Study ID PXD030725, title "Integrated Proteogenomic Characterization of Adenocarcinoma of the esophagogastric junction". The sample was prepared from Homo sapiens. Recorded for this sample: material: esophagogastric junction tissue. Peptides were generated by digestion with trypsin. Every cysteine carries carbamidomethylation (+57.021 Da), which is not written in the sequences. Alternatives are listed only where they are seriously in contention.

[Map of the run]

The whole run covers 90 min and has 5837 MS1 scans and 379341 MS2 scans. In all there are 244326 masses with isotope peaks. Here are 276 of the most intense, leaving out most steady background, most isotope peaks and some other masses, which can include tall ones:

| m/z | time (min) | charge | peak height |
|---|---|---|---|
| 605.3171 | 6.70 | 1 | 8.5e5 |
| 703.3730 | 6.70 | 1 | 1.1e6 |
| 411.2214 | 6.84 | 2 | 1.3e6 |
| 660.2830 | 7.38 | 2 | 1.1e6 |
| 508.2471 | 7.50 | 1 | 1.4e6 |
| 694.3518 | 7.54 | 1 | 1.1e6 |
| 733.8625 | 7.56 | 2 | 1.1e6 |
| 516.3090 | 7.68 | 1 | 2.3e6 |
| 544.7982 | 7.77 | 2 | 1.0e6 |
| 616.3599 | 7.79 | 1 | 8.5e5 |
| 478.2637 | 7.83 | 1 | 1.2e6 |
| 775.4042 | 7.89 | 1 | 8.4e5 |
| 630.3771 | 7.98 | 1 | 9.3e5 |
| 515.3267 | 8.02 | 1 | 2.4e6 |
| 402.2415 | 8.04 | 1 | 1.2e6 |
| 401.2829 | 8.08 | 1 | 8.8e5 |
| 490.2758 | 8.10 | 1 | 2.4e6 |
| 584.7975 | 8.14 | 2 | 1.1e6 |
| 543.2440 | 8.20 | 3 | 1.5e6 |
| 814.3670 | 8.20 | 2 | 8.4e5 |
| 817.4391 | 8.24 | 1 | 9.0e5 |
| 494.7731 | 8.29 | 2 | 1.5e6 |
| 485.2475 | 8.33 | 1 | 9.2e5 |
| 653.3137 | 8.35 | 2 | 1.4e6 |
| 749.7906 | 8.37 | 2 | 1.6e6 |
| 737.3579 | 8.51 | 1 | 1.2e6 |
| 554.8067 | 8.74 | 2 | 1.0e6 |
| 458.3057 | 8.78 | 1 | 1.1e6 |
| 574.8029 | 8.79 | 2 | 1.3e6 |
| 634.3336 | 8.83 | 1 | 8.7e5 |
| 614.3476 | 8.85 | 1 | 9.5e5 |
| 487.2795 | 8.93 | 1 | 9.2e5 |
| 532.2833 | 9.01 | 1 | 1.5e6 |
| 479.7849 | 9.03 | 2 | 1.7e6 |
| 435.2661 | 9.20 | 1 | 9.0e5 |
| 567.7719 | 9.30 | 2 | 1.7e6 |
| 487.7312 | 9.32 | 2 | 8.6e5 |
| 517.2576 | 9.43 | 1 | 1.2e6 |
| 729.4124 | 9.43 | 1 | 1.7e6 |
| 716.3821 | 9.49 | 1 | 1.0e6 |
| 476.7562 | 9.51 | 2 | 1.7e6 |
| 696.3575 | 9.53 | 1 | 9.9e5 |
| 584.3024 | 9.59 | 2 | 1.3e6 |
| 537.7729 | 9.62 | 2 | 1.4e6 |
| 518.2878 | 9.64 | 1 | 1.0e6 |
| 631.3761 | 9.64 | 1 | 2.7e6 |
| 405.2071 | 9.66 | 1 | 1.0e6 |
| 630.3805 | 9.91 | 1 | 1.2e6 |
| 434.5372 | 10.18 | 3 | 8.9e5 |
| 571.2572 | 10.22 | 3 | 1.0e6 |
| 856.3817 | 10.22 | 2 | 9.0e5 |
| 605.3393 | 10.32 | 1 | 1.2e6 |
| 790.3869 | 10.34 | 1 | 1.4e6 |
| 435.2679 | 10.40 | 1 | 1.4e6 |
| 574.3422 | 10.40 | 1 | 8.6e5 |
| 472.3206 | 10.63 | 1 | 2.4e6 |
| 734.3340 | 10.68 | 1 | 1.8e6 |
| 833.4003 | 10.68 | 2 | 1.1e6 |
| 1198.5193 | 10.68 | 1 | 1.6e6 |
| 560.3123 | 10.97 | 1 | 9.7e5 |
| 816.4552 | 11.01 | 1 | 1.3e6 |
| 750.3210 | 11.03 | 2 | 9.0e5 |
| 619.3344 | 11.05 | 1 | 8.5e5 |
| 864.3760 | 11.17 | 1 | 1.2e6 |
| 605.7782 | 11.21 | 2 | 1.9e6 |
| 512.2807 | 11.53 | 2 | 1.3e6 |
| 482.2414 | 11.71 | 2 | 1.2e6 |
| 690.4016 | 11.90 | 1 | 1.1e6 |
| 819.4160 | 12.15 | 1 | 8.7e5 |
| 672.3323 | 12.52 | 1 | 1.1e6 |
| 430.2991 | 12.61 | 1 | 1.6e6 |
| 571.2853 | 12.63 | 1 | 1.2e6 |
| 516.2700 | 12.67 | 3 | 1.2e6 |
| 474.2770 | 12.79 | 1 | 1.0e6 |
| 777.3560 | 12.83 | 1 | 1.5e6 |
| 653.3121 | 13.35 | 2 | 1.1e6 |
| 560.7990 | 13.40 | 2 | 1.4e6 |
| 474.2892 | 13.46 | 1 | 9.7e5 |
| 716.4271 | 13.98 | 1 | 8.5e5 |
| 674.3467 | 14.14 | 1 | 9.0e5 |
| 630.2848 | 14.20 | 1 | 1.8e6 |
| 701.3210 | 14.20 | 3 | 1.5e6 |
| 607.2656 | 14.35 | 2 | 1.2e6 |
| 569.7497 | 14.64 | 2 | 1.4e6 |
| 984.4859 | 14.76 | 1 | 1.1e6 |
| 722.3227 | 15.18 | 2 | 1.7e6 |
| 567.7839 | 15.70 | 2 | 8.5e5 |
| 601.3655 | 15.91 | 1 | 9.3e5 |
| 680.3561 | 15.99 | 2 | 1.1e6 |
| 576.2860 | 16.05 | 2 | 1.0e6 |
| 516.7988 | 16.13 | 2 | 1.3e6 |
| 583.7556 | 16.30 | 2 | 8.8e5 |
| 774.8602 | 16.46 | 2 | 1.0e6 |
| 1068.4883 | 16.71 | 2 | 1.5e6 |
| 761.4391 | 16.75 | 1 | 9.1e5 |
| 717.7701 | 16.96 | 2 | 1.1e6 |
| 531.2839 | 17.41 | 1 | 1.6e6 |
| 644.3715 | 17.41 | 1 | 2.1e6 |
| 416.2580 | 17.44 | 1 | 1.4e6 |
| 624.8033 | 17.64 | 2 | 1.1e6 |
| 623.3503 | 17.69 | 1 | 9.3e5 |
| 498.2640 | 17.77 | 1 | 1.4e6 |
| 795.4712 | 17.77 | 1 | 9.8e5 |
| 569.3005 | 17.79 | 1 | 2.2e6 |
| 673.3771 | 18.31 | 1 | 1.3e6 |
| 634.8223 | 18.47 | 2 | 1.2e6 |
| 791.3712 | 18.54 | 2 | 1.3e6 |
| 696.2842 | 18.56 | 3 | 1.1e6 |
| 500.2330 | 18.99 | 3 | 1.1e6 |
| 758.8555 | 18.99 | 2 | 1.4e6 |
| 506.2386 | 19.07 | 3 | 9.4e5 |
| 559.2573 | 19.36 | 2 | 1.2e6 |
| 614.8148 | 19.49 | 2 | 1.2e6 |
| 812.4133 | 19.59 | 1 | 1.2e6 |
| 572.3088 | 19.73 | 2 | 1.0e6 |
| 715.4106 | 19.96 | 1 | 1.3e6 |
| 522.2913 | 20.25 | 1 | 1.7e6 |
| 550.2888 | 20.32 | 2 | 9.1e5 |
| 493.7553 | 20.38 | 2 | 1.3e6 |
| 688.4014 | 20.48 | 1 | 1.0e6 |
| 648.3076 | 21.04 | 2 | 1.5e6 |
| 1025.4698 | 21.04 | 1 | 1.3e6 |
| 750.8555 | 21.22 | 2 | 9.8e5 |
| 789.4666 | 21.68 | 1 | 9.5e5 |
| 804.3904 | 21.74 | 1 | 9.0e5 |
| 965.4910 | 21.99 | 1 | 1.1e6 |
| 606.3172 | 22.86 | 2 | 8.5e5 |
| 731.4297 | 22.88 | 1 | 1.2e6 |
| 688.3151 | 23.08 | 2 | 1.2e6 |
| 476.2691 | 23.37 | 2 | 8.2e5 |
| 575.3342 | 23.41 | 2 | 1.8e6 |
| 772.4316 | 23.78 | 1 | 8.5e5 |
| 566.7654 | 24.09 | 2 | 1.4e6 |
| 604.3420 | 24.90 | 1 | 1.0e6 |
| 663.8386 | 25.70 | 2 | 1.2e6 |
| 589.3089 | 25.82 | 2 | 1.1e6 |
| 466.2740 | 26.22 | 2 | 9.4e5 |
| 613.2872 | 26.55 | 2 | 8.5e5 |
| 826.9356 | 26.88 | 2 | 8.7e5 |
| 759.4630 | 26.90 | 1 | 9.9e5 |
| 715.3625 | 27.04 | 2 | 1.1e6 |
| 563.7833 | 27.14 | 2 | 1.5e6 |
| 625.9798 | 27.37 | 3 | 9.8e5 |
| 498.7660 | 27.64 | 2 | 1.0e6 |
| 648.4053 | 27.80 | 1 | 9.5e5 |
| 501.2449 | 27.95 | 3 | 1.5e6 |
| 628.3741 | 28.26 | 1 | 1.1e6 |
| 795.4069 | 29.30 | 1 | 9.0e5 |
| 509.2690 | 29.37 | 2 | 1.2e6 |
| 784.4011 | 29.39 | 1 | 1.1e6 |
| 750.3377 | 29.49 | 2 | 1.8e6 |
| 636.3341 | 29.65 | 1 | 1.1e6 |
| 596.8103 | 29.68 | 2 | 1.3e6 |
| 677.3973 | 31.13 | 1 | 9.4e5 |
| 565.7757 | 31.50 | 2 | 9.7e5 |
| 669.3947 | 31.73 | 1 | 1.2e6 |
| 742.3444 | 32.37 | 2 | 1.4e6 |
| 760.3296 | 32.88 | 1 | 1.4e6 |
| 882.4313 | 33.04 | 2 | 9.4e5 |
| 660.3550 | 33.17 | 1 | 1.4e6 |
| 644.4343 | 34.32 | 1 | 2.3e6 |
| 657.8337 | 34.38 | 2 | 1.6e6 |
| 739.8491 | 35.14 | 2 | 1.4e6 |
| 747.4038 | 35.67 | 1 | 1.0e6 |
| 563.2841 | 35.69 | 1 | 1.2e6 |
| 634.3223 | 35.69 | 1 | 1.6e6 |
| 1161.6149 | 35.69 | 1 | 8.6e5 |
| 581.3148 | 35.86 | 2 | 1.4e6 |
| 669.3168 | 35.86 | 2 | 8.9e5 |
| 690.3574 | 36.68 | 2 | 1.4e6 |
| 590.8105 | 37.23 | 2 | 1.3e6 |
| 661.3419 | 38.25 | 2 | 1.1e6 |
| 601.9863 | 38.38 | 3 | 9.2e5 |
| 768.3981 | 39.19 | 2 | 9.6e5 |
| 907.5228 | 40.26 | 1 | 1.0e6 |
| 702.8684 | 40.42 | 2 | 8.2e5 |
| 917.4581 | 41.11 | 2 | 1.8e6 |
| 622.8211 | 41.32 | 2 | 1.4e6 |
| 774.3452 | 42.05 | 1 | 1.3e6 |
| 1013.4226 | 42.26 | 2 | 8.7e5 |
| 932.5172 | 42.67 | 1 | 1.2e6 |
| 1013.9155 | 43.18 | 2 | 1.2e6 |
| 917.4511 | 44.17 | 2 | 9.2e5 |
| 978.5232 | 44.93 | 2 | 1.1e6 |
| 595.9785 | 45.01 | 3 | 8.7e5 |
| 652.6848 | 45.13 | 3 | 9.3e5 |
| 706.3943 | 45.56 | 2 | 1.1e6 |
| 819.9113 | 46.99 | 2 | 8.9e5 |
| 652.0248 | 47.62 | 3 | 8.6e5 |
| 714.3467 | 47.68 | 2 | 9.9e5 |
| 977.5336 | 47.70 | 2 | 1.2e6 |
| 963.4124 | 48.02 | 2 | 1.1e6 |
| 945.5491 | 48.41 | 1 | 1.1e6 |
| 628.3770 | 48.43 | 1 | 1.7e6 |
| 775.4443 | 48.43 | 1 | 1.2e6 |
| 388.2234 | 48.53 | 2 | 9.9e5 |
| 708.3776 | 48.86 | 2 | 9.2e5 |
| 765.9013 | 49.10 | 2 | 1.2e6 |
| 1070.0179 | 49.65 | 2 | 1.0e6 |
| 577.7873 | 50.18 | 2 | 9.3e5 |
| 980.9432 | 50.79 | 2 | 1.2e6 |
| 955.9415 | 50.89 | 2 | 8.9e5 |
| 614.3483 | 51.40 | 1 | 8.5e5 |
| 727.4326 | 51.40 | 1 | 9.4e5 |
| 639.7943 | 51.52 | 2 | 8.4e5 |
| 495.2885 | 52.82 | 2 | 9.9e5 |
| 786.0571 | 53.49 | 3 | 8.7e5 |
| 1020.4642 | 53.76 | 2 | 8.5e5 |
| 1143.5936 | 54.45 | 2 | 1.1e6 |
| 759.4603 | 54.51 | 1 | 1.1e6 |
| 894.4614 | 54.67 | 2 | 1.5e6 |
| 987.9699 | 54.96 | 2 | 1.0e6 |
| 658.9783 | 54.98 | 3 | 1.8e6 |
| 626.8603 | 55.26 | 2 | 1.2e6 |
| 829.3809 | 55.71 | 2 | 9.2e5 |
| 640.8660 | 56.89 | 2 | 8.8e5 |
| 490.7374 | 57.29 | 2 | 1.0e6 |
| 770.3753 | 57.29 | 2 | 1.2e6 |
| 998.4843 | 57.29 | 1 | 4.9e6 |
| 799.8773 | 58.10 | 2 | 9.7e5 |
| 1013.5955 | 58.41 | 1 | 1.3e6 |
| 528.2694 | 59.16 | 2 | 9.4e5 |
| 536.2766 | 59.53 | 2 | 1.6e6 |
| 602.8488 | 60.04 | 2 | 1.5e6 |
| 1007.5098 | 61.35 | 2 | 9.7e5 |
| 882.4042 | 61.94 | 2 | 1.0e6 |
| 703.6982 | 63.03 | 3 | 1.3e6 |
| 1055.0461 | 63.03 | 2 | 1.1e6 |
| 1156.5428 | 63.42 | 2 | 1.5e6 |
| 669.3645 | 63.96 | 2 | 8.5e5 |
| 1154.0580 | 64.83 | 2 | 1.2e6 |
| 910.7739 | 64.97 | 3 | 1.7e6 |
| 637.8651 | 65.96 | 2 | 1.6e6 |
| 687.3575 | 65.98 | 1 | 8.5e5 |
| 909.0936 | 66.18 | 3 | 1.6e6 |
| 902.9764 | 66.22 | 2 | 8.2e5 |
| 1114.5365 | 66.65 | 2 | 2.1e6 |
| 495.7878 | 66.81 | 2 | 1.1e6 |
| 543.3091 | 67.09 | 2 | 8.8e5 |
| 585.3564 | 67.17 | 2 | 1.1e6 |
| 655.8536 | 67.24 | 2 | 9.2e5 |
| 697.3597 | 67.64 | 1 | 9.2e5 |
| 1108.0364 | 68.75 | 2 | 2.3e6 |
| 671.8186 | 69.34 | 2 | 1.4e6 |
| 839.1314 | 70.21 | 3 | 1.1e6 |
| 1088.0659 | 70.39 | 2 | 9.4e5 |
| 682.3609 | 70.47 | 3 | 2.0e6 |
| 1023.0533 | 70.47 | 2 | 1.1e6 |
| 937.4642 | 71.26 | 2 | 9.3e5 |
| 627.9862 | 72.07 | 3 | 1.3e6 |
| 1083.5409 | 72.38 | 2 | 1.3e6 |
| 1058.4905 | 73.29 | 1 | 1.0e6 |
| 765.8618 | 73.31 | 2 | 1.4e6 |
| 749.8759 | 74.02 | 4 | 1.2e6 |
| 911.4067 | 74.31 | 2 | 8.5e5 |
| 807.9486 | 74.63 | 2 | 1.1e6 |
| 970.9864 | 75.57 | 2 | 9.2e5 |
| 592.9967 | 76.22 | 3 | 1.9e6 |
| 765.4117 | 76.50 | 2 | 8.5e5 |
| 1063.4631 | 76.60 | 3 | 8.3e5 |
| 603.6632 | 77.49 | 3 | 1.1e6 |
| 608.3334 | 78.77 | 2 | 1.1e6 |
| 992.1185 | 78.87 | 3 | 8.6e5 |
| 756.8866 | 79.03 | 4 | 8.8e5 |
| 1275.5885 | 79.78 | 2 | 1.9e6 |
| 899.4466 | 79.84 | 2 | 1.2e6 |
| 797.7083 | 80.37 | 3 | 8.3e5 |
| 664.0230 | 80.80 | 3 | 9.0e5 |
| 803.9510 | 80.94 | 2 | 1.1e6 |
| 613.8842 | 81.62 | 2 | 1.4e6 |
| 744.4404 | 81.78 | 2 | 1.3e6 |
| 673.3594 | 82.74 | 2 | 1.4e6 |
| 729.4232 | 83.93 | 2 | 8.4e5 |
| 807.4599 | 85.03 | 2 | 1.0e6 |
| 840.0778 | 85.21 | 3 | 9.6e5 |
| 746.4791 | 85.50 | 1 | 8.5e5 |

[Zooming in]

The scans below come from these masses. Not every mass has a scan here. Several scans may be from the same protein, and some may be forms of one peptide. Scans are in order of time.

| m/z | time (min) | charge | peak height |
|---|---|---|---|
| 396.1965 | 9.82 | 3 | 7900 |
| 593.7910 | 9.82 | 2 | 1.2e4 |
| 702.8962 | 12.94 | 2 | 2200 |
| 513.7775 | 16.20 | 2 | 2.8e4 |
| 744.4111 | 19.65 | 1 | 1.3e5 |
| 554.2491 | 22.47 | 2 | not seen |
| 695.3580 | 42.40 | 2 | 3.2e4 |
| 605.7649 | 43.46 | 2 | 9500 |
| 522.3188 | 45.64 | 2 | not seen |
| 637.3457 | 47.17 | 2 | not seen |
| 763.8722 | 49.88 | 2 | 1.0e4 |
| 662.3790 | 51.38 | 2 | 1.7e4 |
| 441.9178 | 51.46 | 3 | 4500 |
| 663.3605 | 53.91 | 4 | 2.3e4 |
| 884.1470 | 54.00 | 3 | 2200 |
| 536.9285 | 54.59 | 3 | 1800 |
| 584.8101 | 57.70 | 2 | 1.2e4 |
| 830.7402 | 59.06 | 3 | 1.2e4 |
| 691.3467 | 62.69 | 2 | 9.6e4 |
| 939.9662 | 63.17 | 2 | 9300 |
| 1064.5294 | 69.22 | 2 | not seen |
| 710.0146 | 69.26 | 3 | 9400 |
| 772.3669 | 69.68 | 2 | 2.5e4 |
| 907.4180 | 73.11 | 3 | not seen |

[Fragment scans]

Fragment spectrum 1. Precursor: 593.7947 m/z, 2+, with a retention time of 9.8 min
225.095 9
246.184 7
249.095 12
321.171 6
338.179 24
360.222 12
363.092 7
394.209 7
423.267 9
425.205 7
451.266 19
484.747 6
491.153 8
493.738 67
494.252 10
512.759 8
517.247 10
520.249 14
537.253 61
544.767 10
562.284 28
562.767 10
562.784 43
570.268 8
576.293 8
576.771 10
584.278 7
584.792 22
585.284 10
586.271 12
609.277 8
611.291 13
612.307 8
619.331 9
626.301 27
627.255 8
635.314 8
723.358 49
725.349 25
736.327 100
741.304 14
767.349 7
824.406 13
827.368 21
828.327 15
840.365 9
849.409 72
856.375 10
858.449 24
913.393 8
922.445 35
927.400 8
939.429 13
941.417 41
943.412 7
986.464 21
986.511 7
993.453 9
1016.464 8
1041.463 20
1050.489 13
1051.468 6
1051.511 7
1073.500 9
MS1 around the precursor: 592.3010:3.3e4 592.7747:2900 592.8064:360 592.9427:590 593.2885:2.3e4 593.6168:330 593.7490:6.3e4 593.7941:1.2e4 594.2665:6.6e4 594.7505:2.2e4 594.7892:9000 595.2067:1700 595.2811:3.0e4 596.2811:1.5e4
Interpretation: ISHICTDNVK - almost certain, 99%
From: Phosphatidylinositol 3,4,5-trisphosphate 5-phosphatase 1 (INPP5D, Q92835)
Peak identities:
- y2, 246.184
- y3, 360.222
- y5, 576.293
- y6, 736.327
- y7, 849.409
- y7^2, 425.205
- y8, 986.464
- y8^2, 493.738
- y9, 1073.500
- y9^2, 537.253
- b3, 338.179
- b4, 451.266
- b5, 611.291
- b7, 827.368
- b8, 941.417
- a4, 423.267
- precursor-H2O^2, 584.792
- precursor-NH3^2, 585.284
- int(CTDN), 491.153
Likely co-fragmented peptide: SCDTPPPCPR (2+), giving b3 363.092, y5 626.301, y6 723.358, y7 824.406, y8 939.429

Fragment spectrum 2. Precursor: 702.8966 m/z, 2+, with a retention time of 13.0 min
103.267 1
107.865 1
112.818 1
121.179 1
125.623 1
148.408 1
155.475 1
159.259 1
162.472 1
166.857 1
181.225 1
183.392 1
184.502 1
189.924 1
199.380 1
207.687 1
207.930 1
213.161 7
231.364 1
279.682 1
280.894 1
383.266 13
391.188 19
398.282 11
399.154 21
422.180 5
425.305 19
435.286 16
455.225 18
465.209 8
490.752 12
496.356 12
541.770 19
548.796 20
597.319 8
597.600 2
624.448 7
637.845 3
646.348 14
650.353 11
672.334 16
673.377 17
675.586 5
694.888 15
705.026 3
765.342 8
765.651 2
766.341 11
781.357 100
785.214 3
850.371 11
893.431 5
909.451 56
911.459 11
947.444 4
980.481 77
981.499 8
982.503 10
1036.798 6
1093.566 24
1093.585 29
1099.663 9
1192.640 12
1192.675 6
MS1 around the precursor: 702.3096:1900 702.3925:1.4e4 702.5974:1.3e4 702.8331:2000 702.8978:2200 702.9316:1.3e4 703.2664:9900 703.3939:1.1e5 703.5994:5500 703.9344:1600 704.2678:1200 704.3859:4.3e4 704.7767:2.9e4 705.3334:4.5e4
Interpretation: IVVLAKPEHENR - almost certain, 99%
From: Phosphatidylinositol 3,4,5-trisphosphate 5-phosphatase 1 (INPP5D, Q92835)
Peak identities:
- y6, 781.357
- y6^2, 391.188
- y7, 909.451
- y7^2, 455.225
- y8, 980.481
- y8^2, 490.752
- y9, 1093.566
- y10, 1192.640
- y11^2, 646.348
- b2, 213.161
- b4, 425.305
- b5, 496.356
- b6, 624.448
- y11-NH3^2, 637.845
- int(VVLA), 383.266

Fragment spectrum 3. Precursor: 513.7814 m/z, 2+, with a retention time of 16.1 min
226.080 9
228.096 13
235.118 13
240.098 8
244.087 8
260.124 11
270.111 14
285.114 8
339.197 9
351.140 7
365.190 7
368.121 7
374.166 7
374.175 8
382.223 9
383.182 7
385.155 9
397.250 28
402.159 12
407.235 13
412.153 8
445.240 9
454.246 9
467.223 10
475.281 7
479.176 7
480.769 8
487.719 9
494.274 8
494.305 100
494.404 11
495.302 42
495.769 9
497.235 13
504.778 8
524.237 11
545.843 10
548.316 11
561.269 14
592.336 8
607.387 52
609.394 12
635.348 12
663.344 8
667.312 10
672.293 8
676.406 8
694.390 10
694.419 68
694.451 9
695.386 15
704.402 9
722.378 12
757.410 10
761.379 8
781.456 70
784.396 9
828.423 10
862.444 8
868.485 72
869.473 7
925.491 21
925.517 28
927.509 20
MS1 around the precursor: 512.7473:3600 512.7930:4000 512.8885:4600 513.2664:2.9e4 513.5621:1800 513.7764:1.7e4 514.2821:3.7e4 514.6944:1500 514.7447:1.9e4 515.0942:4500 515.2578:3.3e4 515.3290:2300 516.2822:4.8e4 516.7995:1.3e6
Interpretation: TGSSSLPHLK - almost certain, 99%
From: Phosphatidylinositol 3,4,5-trisphosphate 5-phosphatase 1 (INPP5D, Q92835)
Peak identities:
- y3, 397.250
- y4, 494.305
- y5, 607.387
- y6, 694.419
- y7, 781.456
- y8, 868.485
- y9, 925.517
- y6-H2O, 676.406
- y6-NH3^2, 339.197
- y7-H2O^2, 382.223
- y9-H2O^2, 454.246
- b3-H2O, 228.096
- b5-H2O, 402.159
- b9-H2O, 862.444
- precursor-H2O^2, 504.778
- int(PH), 235.118

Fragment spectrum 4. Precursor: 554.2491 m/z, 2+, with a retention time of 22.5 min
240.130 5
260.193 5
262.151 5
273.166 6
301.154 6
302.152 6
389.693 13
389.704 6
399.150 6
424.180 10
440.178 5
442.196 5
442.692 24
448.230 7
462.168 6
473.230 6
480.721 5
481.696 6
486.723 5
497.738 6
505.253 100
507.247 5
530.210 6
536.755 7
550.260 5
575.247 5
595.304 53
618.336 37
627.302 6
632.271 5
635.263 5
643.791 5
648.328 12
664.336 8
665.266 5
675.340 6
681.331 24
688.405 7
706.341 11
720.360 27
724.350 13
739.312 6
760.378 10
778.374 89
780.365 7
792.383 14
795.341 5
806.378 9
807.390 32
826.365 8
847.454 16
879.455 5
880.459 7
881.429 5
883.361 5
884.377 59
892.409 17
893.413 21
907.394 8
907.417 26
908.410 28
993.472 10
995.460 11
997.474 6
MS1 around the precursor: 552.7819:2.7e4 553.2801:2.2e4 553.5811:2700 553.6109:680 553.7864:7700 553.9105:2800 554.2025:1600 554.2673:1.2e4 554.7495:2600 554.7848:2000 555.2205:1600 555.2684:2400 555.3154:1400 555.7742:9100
Interpretation: AEECIGLCR - almost certain, 99%
From: Mediator of RNA polymerase II transcription subunit 24 (MED24, O75448)
Peak identities:
- y3, 448.230
- y4, 505.253
- y5, 618.336
- y6, 778.374
- y6^2, 389.693
- y7, 907.417
- y5-NH3^2, 301.154

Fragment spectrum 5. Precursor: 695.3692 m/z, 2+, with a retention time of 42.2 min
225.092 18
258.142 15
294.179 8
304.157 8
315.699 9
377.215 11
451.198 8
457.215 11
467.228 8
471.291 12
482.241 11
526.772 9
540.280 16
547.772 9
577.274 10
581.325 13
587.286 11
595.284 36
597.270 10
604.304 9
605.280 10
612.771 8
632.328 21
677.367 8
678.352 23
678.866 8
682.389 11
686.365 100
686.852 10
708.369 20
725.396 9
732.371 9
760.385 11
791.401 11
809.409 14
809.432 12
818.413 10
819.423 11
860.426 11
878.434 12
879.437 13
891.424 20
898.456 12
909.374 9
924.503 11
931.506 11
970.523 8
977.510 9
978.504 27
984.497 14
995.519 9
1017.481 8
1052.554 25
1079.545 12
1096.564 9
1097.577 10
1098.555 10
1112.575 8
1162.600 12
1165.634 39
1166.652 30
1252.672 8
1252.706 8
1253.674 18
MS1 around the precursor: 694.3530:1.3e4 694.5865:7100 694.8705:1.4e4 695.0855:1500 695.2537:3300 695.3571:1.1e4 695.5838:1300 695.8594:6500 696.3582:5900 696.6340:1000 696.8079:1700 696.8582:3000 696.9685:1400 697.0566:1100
Interpretation: HSLQEITSVTFK - almost certain, 99%
From: Phosphatidylinositol 3,4,5-trisphosphate 5-phosphatase 1 (INPP5D, Q92835)
Peak identities:
- y2, 294.179
- y5, 581.325
- y6, 682.389
- y8, 924.503
- y9, 1052.554
- y10, 1165.634
- y11, 1252.672
- b5, 595.284
- b6, 708.369
- b7, 809.409
- b9, 995.519
- b10, 1096.564
- y3-H2O, 377.215
- b5-H2O, 577.274
- b7-H2O, 791.401
- b8-H2O, 878.434
- b8-NH3, 879.437
- b9-H2O, 977.510
- b9-NH3, 978.504
- b10-NH3, 1079.545
- b10-NH3^2, 540.280
- precursor-H2O^2, 686.365
- precursor-NH3^2, 686.852
- b10+i, 1097.577

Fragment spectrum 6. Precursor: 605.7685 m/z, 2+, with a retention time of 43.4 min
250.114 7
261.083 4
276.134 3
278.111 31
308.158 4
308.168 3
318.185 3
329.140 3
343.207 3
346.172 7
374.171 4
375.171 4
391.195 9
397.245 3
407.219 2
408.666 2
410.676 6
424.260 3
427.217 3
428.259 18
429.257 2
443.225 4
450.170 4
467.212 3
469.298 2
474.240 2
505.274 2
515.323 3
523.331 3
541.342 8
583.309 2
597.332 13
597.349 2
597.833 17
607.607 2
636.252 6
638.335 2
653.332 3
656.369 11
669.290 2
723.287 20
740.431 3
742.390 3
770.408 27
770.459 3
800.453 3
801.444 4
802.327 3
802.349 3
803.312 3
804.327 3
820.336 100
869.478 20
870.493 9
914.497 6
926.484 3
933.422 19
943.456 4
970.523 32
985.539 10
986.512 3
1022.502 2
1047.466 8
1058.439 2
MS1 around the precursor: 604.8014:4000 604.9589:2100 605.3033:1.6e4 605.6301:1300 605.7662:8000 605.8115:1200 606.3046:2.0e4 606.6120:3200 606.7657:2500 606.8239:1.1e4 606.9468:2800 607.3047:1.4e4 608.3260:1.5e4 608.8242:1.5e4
Interpretation: YNLPSWCDR - almost certain, 99%
From: Phosphatidylinositol 3,4,5-trisphosphate 5-phosphatase 1 (INPP5D, Q92835)
Peak identities:
- y3, 450.170
- y4, 636.252
- y5, 723.287
- y6, 820.336
- y6^2, 410.676
- y7, 933.422
- y7^2, 467.212
- y8, 1047.466
- b2, 278.111
- b3, 391.195
- y6-H2O, 802.327
- y6-NH3, 803.312
- b2-NH3, 261.083
- b3-NH3, 374.171
- a2, 250.114

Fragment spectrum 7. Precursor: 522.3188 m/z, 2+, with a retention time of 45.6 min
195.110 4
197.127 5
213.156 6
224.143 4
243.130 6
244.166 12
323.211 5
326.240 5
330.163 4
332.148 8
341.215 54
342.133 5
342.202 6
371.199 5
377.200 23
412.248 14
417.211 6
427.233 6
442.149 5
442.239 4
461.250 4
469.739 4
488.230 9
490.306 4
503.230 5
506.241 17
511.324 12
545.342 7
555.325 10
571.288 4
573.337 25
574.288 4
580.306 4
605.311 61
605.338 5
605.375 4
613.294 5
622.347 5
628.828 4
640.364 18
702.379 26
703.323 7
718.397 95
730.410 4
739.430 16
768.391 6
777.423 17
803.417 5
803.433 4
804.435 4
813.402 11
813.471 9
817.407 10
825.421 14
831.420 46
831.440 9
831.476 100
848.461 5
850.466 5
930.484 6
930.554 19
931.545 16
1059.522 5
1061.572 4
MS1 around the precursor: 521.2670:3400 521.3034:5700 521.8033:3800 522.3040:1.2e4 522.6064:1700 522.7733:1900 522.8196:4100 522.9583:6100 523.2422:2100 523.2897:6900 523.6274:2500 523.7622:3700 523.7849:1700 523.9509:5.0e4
Interpretation: LVILVETEK - almost certain, 99%
From: Phosphatidylinositol 3,4,5-trisphosphate 5-phosphatase 1 (INPP5D, Q92835)
Peak identities:
- y3, 377.200
- y4, 506.241
- y5, 605.311
- y6, 718.397
- y7, 831.476
- y8, 930.554
- b2, 213.156
- b3, 326.240
- y4-H2O, 488.230
- y7-H2O, 813.471
- int(VET), 330.163
- int(LVE), 342.202

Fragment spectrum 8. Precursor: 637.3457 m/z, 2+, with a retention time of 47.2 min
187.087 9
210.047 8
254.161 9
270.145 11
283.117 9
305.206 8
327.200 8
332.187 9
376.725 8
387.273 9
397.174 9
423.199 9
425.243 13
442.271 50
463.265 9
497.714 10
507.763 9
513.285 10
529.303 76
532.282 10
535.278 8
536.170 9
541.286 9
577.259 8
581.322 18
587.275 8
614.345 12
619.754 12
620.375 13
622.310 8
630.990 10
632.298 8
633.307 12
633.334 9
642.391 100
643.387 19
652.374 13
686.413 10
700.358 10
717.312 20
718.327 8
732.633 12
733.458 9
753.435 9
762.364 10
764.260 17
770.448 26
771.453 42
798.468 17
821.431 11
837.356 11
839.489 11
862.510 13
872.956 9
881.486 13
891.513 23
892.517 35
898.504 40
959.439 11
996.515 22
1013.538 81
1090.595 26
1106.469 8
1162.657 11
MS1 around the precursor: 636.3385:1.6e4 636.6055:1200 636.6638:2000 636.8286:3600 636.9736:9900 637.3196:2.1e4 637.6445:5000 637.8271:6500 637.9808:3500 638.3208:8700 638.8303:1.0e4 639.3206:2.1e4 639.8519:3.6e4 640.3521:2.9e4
Interpretation: LFDQQLSPGLR - almost certain, 99%
From: Phosphatidylinositol 3,4,5-trisphosphate 5-phosphatase 1 (INPP5D, Q92835)
Peak identities:
- y4, 442.271
- y5, 529.303
- y6, 642.391
- y7, 770.448
- y8, 898.504
- y9, 1013.538
- b5, 632.298
- y4-NH3, 425.243
- y7-NH3, 753.435
- y7-H2O^2, 376.725
- y8-NH3, 881.486
- y9-NH3, 996.515

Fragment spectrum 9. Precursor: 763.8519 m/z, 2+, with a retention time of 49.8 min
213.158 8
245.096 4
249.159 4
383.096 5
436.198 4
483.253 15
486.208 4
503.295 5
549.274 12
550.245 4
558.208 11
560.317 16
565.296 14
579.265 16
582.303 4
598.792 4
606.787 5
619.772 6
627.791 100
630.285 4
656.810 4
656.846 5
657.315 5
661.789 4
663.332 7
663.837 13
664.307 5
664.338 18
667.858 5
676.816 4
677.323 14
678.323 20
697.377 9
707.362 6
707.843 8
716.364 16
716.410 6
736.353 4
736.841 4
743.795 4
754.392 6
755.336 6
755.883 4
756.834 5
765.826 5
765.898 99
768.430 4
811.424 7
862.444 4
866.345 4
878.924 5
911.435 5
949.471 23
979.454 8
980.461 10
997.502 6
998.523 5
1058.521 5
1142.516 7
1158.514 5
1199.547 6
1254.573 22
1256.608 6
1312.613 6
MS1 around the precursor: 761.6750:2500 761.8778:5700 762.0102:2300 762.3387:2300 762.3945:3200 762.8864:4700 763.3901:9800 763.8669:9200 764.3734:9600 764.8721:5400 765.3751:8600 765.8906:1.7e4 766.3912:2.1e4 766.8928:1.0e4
Interpretation: (+42.01)-MVPCWNHGNITR - almost certain, 99%
From: Phosphatidylinositol 3,4,5-trisphosphate 5-phosphatase 1 (INPP5D, Q92835)
Peak identities:
- y4, 503.295
- y5, 560.317
- y6, 697.377
- y7, 811.424
- y8, 997.502
- y9^2, 579.265
- y10, 1254.573
- y10^2, 627.791
- y11^2, 677.323
- y8-NH3, 980.461
- precursor-NH3^2, 755.336
Likely co-fragmented peptide: IVLGYTEAELCTR (2+), giving y3 436.198, y5 678.323, y8 979.454, y9 1142.516, y10 1199.547

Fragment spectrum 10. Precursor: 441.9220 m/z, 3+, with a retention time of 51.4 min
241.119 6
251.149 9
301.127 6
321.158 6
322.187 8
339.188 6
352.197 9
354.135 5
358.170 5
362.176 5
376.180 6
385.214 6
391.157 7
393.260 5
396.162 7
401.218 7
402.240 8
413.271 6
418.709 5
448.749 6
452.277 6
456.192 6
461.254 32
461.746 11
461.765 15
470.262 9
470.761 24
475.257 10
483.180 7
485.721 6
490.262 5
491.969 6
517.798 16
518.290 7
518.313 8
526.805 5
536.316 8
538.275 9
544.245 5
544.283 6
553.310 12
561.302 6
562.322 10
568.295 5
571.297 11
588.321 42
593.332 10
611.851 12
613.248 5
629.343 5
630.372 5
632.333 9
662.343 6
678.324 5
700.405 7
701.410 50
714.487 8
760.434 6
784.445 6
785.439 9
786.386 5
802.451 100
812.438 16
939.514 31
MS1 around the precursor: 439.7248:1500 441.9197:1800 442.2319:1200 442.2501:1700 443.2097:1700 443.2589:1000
Interpretation: TVAIHTLWNIR - almost certain, 99%
From: Phosphatidylinositol 3,4,5-trisphosphate 5-phosphatase 1 (INPP5D, Q92835)
Peak identities:
- y3, 402.240
- y4, 588.321
- y5, 701.410
- y6, 802.451
- y7, 939.514
- y7^2, 470.262
- y8^2, 526.805
- y9^2, 562.322
- y10^2, 611.851
- b8^2, 461.765
- y3-NH3, 385.214
- y4-NH3, 571.297
- y6-H2O, 784.445
- y6-NH3, 785.439
- y7-H2O^2, 461.254
- y7-NH3^2, 461.746
- y8-H2O^2, 517.798
- y8-NH3^2, 518.290
- y9-H2O^2, 553.310
- int(IH), 251.149
- int(WN), 301.127
- int(AIH), 322.187
- int(IHT), 352.197
- int(TLW), 401.218
- int(HTLW), 538.275

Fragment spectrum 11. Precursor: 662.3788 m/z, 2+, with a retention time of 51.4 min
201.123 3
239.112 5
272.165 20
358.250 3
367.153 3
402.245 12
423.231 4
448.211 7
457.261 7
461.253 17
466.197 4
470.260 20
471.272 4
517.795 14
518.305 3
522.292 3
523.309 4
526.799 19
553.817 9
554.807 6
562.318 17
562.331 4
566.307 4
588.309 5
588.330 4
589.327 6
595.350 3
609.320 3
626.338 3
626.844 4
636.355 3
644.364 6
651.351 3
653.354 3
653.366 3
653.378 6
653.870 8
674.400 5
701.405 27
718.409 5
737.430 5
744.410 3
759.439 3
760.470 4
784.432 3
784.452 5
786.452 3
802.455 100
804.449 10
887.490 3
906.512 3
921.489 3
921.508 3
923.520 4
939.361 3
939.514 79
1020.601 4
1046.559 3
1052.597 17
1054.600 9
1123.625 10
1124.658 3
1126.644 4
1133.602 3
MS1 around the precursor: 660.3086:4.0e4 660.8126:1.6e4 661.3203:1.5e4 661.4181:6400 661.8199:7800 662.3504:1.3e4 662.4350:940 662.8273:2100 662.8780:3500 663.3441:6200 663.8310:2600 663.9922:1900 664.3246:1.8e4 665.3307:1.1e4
The same neutral mass as scan 10, in a different charge state and at about the same time. Shared peaks include scan 10's y3, y4, y5, y6, y7, y7^2, y8^2 and y9^2.
Interpretation: TVAIHTLWNIR - almost certain, 99%
From: Phosphatidylinositol 3,4,5-trisphosphate 5-phosphatase 1 (INPP5D, Q92835)
Peak identities:
- y3, 402.245
- y4, 588.330
- y5, 701.405
- y6, 802.455
- y7, 939.514
- y7^2, 470.260
- y8, 1052.597
- y8^2, 526.799
- y9, 1123.625
- y9^2, 562.318
- b2, 201.123
- b3, 272.165
- y6-H2O, 784.452
- y7-H2O, 921.508
- y7-H2O^2, 461.253
- y8-H2O^2, 517.795
- y9-NH3^2, 553.817
- precursor-H2O^2, 653.378
- precursor-NH3^2, 653.870
- int(HT), 239.112
- int(AIHT), 423.231

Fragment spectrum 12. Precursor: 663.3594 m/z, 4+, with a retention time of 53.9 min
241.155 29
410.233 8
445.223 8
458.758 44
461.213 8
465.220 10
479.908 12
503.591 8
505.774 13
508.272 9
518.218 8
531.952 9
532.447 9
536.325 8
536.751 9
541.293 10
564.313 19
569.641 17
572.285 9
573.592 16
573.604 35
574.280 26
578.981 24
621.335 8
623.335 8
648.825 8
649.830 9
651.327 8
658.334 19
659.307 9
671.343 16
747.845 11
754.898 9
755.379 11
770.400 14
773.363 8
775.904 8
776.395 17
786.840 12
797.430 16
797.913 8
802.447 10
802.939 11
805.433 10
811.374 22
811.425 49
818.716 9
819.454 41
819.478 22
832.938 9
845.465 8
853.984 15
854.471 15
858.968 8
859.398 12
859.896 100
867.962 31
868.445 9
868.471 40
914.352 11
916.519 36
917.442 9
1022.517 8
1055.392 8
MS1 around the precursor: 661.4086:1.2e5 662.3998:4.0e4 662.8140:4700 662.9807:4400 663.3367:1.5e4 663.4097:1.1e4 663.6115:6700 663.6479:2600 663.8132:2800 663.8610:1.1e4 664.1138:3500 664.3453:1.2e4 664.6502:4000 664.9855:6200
Interpretation: ALLHEGPESPHRPSLIPPVTFEVK - highly likely, 90%
From: Phosphatidylinositol 3,4,5-trisphosphate 5-phosphatase 1 (INPP5D, Q92835)
Peak identities:
- y5, 623.335
- y7, 819.454
- y7^2, 410.233
- y8, 916.519
- y8^2, 458.758
- b5, 564.313
- b6, 621.335
- b14^2, 754.898
- b14^3, 503.591
- b15^2, 811.425
- b15^3, 541.293
- b16^2, 867.962
- b16^3, 578.981
- y7-NH3, 802.447
- b16-H2O^2, 858.968
- int(PPVTFE), 671.343
- b16^2+i, 868.471

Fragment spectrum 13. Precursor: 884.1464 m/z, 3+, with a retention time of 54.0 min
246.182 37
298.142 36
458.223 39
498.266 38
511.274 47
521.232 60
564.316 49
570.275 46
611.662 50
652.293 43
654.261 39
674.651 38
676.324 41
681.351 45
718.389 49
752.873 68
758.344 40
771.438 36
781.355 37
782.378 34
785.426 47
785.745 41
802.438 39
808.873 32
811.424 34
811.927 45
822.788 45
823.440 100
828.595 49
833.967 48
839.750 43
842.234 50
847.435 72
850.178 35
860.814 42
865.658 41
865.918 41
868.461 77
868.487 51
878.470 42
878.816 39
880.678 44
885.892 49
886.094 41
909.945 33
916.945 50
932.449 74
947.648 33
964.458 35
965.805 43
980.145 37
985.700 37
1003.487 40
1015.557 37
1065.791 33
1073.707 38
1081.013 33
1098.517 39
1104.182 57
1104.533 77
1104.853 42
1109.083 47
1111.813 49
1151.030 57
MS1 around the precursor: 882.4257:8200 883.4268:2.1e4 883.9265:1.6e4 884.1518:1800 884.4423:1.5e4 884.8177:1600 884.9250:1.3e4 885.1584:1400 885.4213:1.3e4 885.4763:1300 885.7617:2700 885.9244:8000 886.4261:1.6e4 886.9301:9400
Interpretation: ALLHEGPESPHRPSLIPPVTFEVK - highly likely, 90%
From: Phosphatidylinositol 3,4,5-trisphosphate 5-phosphatase 1 (INPP5D, Q92835)
Peak identities:
- y2, 246.182
- y18^2, 1015.557
- b5, 564.316
- b7, 718.389
- b8, 847.435
- b15^2, 811.424
- y7-NH3, 802.438
- precursor-NH3^3, 878.470
- b15^2+i, 811.927

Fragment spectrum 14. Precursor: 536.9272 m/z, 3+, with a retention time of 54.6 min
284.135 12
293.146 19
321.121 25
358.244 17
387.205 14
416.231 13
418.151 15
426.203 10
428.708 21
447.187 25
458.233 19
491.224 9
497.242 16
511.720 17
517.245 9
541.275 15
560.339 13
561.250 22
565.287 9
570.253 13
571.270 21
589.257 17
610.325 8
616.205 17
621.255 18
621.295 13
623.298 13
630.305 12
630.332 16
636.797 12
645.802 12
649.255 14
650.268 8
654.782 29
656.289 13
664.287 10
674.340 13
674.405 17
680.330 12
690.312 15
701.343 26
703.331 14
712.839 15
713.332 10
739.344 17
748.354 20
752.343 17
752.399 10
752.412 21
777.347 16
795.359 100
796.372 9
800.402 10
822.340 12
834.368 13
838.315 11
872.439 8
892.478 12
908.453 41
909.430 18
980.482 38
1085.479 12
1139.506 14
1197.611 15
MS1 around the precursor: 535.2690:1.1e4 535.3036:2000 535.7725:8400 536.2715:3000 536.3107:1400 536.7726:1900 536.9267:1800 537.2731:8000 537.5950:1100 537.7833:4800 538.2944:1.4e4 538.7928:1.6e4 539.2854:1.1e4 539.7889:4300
Interpretation: LAVWCALSSYSSHK - almost certain, 99%
From: Mediator of RNA polymerase II transcription subunit 24 (MED24, O75448)
Peak identities:
- y4, 458.233
- y5, 621.295
- y7, 795.359
- y8, 908.453
- y10, 1139.506
- y10^2, 570.253
- y12^2, 712.839
- y13^2, 748.354
- b5, 630.305
- b6, 701.343
- y6-H2O, 690.312
- y7-H2O, 777.347
- y10-H2O^2, 561.250
- y11-NH3^2, 654.782
- y13-H2O^2, 739.344
- int(WCA), 418.151

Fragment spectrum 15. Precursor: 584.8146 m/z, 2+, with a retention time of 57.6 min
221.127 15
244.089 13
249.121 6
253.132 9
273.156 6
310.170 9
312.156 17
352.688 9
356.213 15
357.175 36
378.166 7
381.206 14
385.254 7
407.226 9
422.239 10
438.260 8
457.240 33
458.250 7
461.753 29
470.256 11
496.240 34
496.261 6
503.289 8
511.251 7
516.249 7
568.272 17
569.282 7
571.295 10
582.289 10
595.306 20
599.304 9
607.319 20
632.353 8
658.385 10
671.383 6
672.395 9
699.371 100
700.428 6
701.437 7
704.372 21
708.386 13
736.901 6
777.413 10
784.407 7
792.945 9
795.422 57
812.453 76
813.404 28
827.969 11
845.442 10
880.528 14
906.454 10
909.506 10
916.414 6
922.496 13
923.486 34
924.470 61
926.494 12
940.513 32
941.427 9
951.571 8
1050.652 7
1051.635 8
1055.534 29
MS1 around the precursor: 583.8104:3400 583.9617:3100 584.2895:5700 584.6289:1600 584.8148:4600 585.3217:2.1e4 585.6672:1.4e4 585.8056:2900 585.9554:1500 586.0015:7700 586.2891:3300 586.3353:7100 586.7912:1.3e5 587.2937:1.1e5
Interpretation: LDQLIEFYK - almost certain, 99%
From: Phosphatidylinositol 3,4,5-trisphosphate 5-phosphatase 1 (INPP5D, Q92835)
Peak identities:
- y2, 310.170
- y3, 457.240
- y5, 699.371
- y6, 812.453
- y7, 940.513
- y8, 1055.534
- b3, 357.175
- b4, 470.256
- y4-H2O, 568.272
- y6-NH3, 795.422
- y7-H2O, 922.496
- y7-NH3, 923.486
- y7-H2O^2, 461.753
- int(DQ), 244.089
- int(LIE), 356.213

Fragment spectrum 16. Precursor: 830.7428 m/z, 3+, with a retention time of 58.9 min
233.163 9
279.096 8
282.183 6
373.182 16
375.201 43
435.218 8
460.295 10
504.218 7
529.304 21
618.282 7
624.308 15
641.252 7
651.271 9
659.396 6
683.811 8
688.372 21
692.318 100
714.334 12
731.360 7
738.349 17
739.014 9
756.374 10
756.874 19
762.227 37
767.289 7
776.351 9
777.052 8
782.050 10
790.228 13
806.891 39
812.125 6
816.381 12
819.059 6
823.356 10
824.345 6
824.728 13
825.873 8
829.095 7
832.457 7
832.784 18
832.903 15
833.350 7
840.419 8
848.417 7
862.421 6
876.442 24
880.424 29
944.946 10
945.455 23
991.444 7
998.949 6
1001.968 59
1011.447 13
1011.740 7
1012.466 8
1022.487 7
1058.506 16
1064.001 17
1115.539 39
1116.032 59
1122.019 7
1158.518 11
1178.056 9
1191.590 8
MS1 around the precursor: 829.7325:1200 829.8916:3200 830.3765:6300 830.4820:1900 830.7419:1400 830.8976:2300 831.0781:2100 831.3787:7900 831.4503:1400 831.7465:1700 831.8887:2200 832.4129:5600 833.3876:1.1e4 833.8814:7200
Interpretation: FINLNEFTTYGSEESTKPASVR - highly likely, 90%
From: Mediator of RNA polymerase II transcription subunit 24 (MED24, O75448)
Peak identities:
- y5, 529.304
- y12^2, 624.308
- y14^2, 756.374
- y15^2, 806.891
- y16^2, 880.424
- y17^2, 944.946
- y18^2, 1001.968
- y19^2, 1058.506
- y20^2, 1115.539
- b3, 375.201
- b6, 731.360
- b6-NH3, 714.334
- a2, 233.163
- precursor-H2O^3, 824.728
- y20^2+i, 1116.032

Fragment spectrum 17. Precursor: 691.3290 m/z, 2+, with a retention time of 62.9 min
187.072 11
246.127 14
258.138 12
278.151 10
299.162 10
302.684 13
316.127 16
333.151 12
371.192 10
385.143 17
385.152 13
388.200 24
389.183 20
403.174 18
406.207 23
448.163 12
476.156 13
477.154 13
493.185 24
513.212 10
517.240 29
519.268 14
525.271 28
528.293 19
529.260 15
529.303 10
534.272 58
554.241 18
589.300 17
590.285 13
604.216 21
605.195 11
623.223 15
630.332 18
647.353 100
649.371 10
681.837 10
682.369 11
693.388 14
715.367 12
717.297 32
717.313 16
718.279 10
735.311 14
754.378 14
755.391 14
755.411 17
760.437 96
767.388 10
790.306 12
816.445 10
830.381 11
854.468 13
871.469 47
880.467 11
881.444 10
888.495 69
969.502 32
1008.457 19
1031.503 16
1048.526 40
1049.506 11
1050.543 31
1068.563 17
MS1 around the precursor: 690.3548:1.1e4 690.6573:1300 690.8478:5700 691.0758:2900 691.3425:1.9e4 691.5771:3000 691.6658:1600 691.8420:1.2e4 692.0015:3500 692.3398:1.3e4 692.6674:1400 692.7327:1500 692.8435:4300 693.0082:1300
Interpretation: EGFCQLLQQMK - almost certain, 99%
From: Phosphatidylinositol 3,4,5-trisphosphate 5-phosphatase 1 (INPP5D, Q92835)
Peak identities:
- y2, 278.151
- y3, 406.207
- y4, 534.272
- y5, 647.353
- y6, 760.437
- y7, 888.495
- y8, 1048.526
- b2, 187.072
- b6, 735.311
- y3-H2O, 388.200
- y3-NH3, 389.183
- y4-NH3, 517.240
- y5-NH3, 630.332
- y7-NH3, 871.469
- y8-NH3, 1031.503
- b3-H2O, 316.127
- b4-H2O, 476.156
- b5-H2O, 604.216
- b6-H2O, 717.297
- b6-NH3, 718.279
- b7-H2O, 830.381
- int(GFCQ), 493.185

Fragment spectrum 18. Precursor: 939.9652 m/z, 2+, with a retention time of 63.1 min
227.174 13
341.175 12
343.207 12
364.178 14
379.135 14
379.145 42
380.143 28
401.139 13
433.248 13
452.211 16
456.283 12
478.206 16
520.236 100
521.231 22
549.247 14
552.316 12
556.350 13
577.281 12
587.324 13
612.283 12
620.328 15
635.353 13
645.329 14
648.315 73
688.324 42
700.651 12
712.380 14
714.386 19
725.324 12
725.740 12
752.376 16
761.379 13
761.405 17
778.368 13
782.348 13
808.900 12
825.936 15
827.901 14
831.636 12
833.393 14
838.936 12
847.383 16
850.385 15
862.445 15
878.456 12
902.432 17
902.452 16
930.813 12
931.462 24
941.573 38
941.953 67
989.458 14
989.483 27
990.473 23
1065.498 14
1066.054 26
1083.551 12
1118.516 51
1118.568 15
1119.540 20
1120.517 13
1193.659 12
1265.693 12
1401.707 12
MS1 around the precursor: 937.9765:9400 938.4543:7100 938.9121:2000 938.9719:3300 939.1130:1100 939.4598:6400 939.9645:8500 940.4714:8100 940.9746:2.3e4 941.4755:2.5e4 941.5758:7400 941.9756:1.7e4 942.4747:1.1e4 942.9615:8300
Interpretation: ACFVGLIESPEGTEELK - highly likely, 90%
From: Mediator of RNA polymerase II transcription subunit 24 (MED24, O75448)
Peak identities:
- y8, 902.452
- y9, 989.483
- y10, 1118.516
- y13, 1401.707
- b3, 379.145
- b4, 478.206
- b6, 648.315
- b7, 761.405
- precursor-NH3^2, 931.462

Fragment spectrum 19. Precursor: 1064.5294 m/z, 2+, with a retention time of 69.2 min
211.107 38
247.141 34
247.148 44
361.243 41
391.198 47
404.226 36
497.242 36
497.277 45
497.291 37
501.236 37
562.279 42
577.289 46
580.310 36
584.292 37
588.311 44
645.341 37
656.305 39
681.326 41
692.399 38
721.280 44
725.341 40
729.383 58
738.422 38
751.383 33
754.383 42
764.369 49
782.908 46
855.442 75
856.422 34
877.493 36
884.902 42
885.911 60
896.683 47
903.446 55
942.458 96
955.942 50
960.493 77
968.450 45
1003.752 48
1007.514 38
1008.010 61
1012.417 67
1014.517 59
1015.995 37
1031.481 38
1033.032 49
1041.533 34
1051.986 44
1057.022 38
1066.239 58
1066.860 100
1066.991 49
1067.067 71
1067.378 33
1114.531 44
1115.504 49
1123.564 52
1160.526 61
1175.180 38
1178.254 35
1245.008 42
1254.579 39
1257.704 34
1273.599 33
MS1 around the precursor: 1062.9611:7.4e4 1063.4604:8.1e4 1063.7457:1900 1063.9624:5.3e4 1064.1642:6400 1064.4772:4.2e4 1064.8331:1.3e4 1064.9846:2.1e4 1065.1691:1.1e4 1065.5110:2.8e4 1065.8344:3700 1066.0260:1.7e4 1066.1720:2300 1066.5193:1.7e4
Interpretation: VFLHFEEEEITFAPTYR - highly likely, 90%
From: Phosphatidylinositol 3,4,5-trisphosphate 5-phosphatase 1 (INPP5D, Q92835)
Peak identities:
- y6, 754.383
- y7, 855.442
- y14^2, 884.902
- b2, 247.141
- b4, 497.291
- b8, 1031.481
- b9, 1160.526
- b10, 1273.599
- b16-H2O^2, 968.450

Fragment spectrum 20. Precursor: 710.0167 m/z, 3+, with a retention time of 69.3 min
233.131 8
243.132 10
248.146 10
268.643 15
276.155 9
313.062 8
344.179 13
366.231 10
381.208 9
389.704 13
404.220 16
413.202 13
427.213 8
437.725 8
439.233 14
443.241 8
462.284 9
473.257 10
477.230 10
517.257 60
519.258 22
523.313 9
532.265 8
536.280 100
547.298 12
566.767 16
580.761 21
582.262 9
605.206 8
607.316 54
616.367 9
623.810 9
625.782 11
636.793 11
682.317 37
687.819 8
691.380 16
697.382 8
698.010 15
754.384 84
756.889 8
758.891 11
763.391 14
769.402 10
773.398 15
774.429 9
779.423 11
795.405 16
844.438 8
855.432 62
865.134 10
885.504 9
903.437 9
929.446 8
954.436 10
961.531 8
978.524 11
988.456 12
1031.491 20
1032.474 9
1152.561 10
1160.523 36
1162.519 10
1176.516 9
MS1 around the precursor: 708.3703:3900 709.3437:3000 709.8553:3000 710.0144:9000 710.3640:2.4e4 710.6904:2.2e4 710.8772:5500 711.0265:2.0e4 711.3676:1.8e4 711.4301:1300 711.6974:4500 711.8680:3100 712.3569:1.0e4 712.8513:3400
Same neutral mass as scan 19, at another charge and at about the same time. Recurring here: that scan's b8, b9, y6 and y7.
Interpretation: VFLHFEEEEITFAPTYR - almost certain, 99%
From: Phosphatidylinositol 3,4,5-trisphosphate 5-phosphatase 1 (INPP5D, Q92835)
Peak identities:
- y3, 439.233
- y4, 536.280
- y4^2, 268.643
- y5, 607.316
- y6, 754.384
- y7, 855.432
- b6, 773.398
- b8, 1031.491
- b9, 1160.523
- b9^2, 580.761
- b11^2, 687.819
- y4-NH3, 519.258
- int(EI), 243.132
- int(EIT), 344.179

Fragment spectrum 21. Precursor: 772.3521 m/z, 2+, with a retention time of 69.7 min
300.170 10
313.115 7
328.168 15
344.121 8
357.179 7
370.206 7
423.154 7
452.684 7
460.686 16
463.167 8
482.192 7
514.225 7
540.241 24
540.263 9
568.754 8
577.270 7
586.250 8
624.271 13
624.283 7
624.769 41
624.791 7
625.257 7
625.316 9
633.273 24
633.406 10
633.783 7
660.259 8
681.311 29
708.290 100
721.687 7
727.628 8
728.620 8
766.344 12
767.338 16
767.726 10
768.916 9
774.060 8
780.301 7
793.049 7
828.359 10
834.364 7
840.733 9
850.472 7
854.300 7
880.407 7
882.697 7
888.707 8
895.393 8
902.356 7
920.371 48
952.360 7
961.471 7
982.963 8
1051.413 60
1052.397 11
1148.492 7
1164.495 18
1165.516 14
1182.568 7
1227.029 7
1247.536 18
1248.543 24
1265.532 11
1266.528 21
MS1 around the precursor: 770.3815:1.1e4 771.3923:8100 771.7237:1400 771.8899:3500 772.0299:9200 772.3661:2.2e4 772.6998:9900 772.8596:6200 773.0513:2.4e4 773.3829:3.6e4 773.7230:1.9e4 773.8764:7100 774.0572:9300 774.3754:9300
Interpretation: HSEQPEPDMITIF - almost certain, 98%
From: Phosphatidylinositol 3,4,5-trisphosphate 5-phosphatase 1 (INPP5D, Q92835)
Peak identities:
- b4, 482.192
- b6, 708.290
- b8, 920.371
- b8^2, 460.686
- b9, 1051.413
- b10, 1164.495
- b11, 1265.532
- b11^2, 633.273
- b8-H2O, 902.356
- b11-H2O, 1247.536
- b11-H2O^2, 624.271
- b11-NH3^2, 624.769
- b12-NH3^2, 681.311
- b11-H2O+i, 1248.543

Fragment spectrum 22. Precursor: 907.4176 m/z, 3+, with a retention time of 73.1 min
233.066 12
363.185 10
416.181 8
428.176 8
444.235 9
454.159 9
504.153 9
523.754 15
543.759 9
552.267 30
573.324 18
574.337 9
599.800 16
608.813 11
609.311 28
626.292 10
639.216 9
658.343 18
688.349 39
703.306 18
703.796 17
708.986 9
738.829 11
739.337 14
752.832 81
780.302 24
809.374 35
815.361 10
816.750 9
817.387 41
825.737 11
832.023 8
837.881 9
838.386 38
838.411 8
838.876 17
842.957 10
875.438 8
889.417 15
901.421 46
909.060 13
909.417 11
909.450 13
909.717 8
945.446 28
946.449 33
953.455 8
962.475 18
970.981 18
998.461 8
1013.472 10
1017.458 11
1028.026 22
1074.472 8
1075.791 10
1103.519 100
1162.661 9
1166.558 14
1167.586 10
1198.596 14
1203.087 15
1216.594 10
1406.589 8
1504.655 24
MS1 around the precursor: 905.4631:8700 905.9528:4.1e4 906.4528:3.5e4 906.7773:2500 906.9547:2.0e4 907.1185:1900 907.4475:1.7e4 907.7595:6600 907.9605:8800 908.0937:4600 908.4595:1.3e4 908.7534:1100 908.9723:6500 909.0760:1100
Interpretation: DDSADYIPHDIYVIGTQEDPLSEK - almost certain, 99%
From: Phosphatidylinositol 3,4,5-trisphosphate 5-phosphatase 1 (INPP5D, Q92835)
Peak identities:
- y3, 363.185
- y5, 573.324
- y6, 688.349
- y7, 817.387
- y8, 945.446
- y9^2, 523.754
- y10, 1103.519
- y10^2, 552.267
- y11, 1216.594
- y11^2, 608.813
- y12^2, 658.343
- y17^2, 970.981
- y20^2, 1166.558
- b5, 504.153
- b7, 780.302
- b12^2, 703.306
- b13, 1504.655
- b13^2, 752.832
- b14^2, 809.374
- b15^2, 837.881
- b19^2, 1074.472
- y10-NH3^2, 543.759
- y11-H2O, 1198.596
- y11-H2O^2, 599.800
- y17-NH3^2, 962.475
- precursor-H2O^3, 901.421
- int(PHDIY), 626.292

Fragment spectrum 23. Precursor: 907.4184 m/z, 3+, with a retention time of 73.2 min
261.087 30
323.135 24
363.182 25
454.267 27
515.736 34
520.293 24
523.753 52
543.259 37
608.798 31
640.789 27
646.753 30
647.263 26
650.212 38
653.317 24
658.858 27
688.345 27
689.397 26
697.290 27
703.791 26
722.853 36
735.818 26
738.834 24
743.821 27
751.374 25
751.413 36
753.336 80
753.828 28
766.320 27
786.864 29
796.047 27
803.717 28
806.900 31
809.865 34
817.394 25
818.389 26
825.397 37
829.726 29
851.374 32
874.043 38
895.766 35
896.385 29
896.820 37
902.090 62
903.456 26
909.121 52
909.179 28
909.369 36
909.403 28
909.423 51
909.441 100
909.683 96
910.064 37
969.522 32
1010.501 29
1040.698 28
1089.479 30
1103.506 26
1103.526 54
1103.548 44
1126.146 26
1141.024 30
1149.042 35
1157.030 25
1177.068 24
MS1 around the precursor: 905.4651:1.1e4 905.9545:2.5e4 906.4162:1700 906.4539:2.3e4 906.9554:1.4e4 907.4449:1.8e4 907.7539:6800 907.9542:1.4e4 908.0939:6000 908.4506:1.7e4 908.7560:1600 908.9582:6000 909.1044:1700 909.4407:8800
Same precursor as scan 22 and at about the same time. Recurring here: that scan's y3, y6, y7, y9^2, y10 and y11^2.
Interpretation: DDSADYIPHDIYVIGTQEDPLSEK - highly likely, 90%
From: Phosphatidylinositol 3,4,5-trisphosphate 5-phosphatase 1 (INPP5D, Q92835)
Peak identities:
- y3, 363.182
- y6, 688.345
- y7, 817.394
- y9^2, 523.753
- y10, 1103.526
- y11^2, 608.798
- y10-H2O^2, 543.259
- b13-H2O^2, 743.821

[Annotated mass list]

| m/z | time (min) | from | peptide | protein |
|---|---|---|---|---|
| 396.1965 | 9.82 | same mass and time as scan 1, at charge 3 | ISHICTDNVK | INPP5D |
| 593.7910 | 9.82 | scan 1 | ISHICTDNVK | INPP5D |
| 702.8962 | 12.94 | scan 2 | IVVLAKPEHENR | INPP5D |
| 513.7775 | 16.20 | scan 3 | TGSSSLPHLK | INPP5D |
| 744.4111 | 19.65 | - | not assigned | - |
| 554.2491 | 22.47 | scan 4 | AEECIGLCR | MED24 |
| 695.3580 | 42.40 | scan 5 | HSLQEITSVTFK | INPP5D |
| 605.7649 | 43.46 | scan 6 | YNLPSWCDR | INPP5D |
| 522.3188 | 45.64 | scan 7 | LVILVETEK | INPP5D |
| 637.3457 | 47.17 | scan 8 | LFDQQLSPGLR | INPP5D |
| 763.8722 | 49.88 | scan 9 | (+42.01)-MVPCWNHGNITR | INPP5D |
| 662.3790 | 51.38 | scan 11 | TVAIHTLWNIR | INPP5D |
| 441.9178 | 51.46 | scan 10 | TVAIHTLWNIR | INPP5D |
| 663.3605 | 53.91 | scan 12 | ALLHEGPESPHRPSLIPPVTFEVK | INPP5D |
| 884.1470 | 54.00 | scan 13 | ALLHEGPESPHRPSLIPPVTFEVK | INPP5D |
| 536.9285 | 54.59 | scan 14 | LAVWCALSSYSSHK | MED24 |
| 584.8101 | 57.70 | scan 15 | LDQLIEFYK | INPP5D |
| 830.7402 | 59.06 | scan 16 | FINLNEFTTYGSEESTKPASVR | MED24 |
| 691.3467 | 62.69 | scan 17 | EGFCQLLQQMK | INPP5D |
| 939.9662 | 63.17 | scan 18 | ACFVGLIESPEGTEELK | MED24 |
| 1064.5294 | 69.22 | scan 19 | VFLHFEEEEITFAPTYR | INPP5D |
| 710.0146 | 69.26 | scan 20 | VFLHFEEEEITFAPTYR | INPP5D |
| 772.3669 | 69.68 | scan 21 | HSEQPEPDMITIF | INPP5D |
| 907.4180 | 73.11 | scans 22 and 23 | DDSADYIPHDIYVIGTQEDPLSEK | INPP5D |

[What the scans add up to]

- Scans 1, 2, 3, 5, 6, 7, 8, 9, 10, 11, 12, 13, 15, 17, 19, 20, 21, 22 and 23: 15 peptides of Phosphatidylinositol 3,4,5-trisphosphate 5-phosphatase 1 (INPP5D, Q92835). These scans cover residues 1-12, 79-87, 201-210, 237-247, 281-304, 357-365, 382-392, 395-407, 436-459, 467-511, 629-645 and 666-674 of its 1189 residues.
- Scans 4, 14, 16 and 18: 4 peptides of Mediator of RNA polymerase II transcription subunit 24 (MED24, O75448). These scans cover residues 114-122, 288-304, 468-489 and 812-825 of its 989 residues.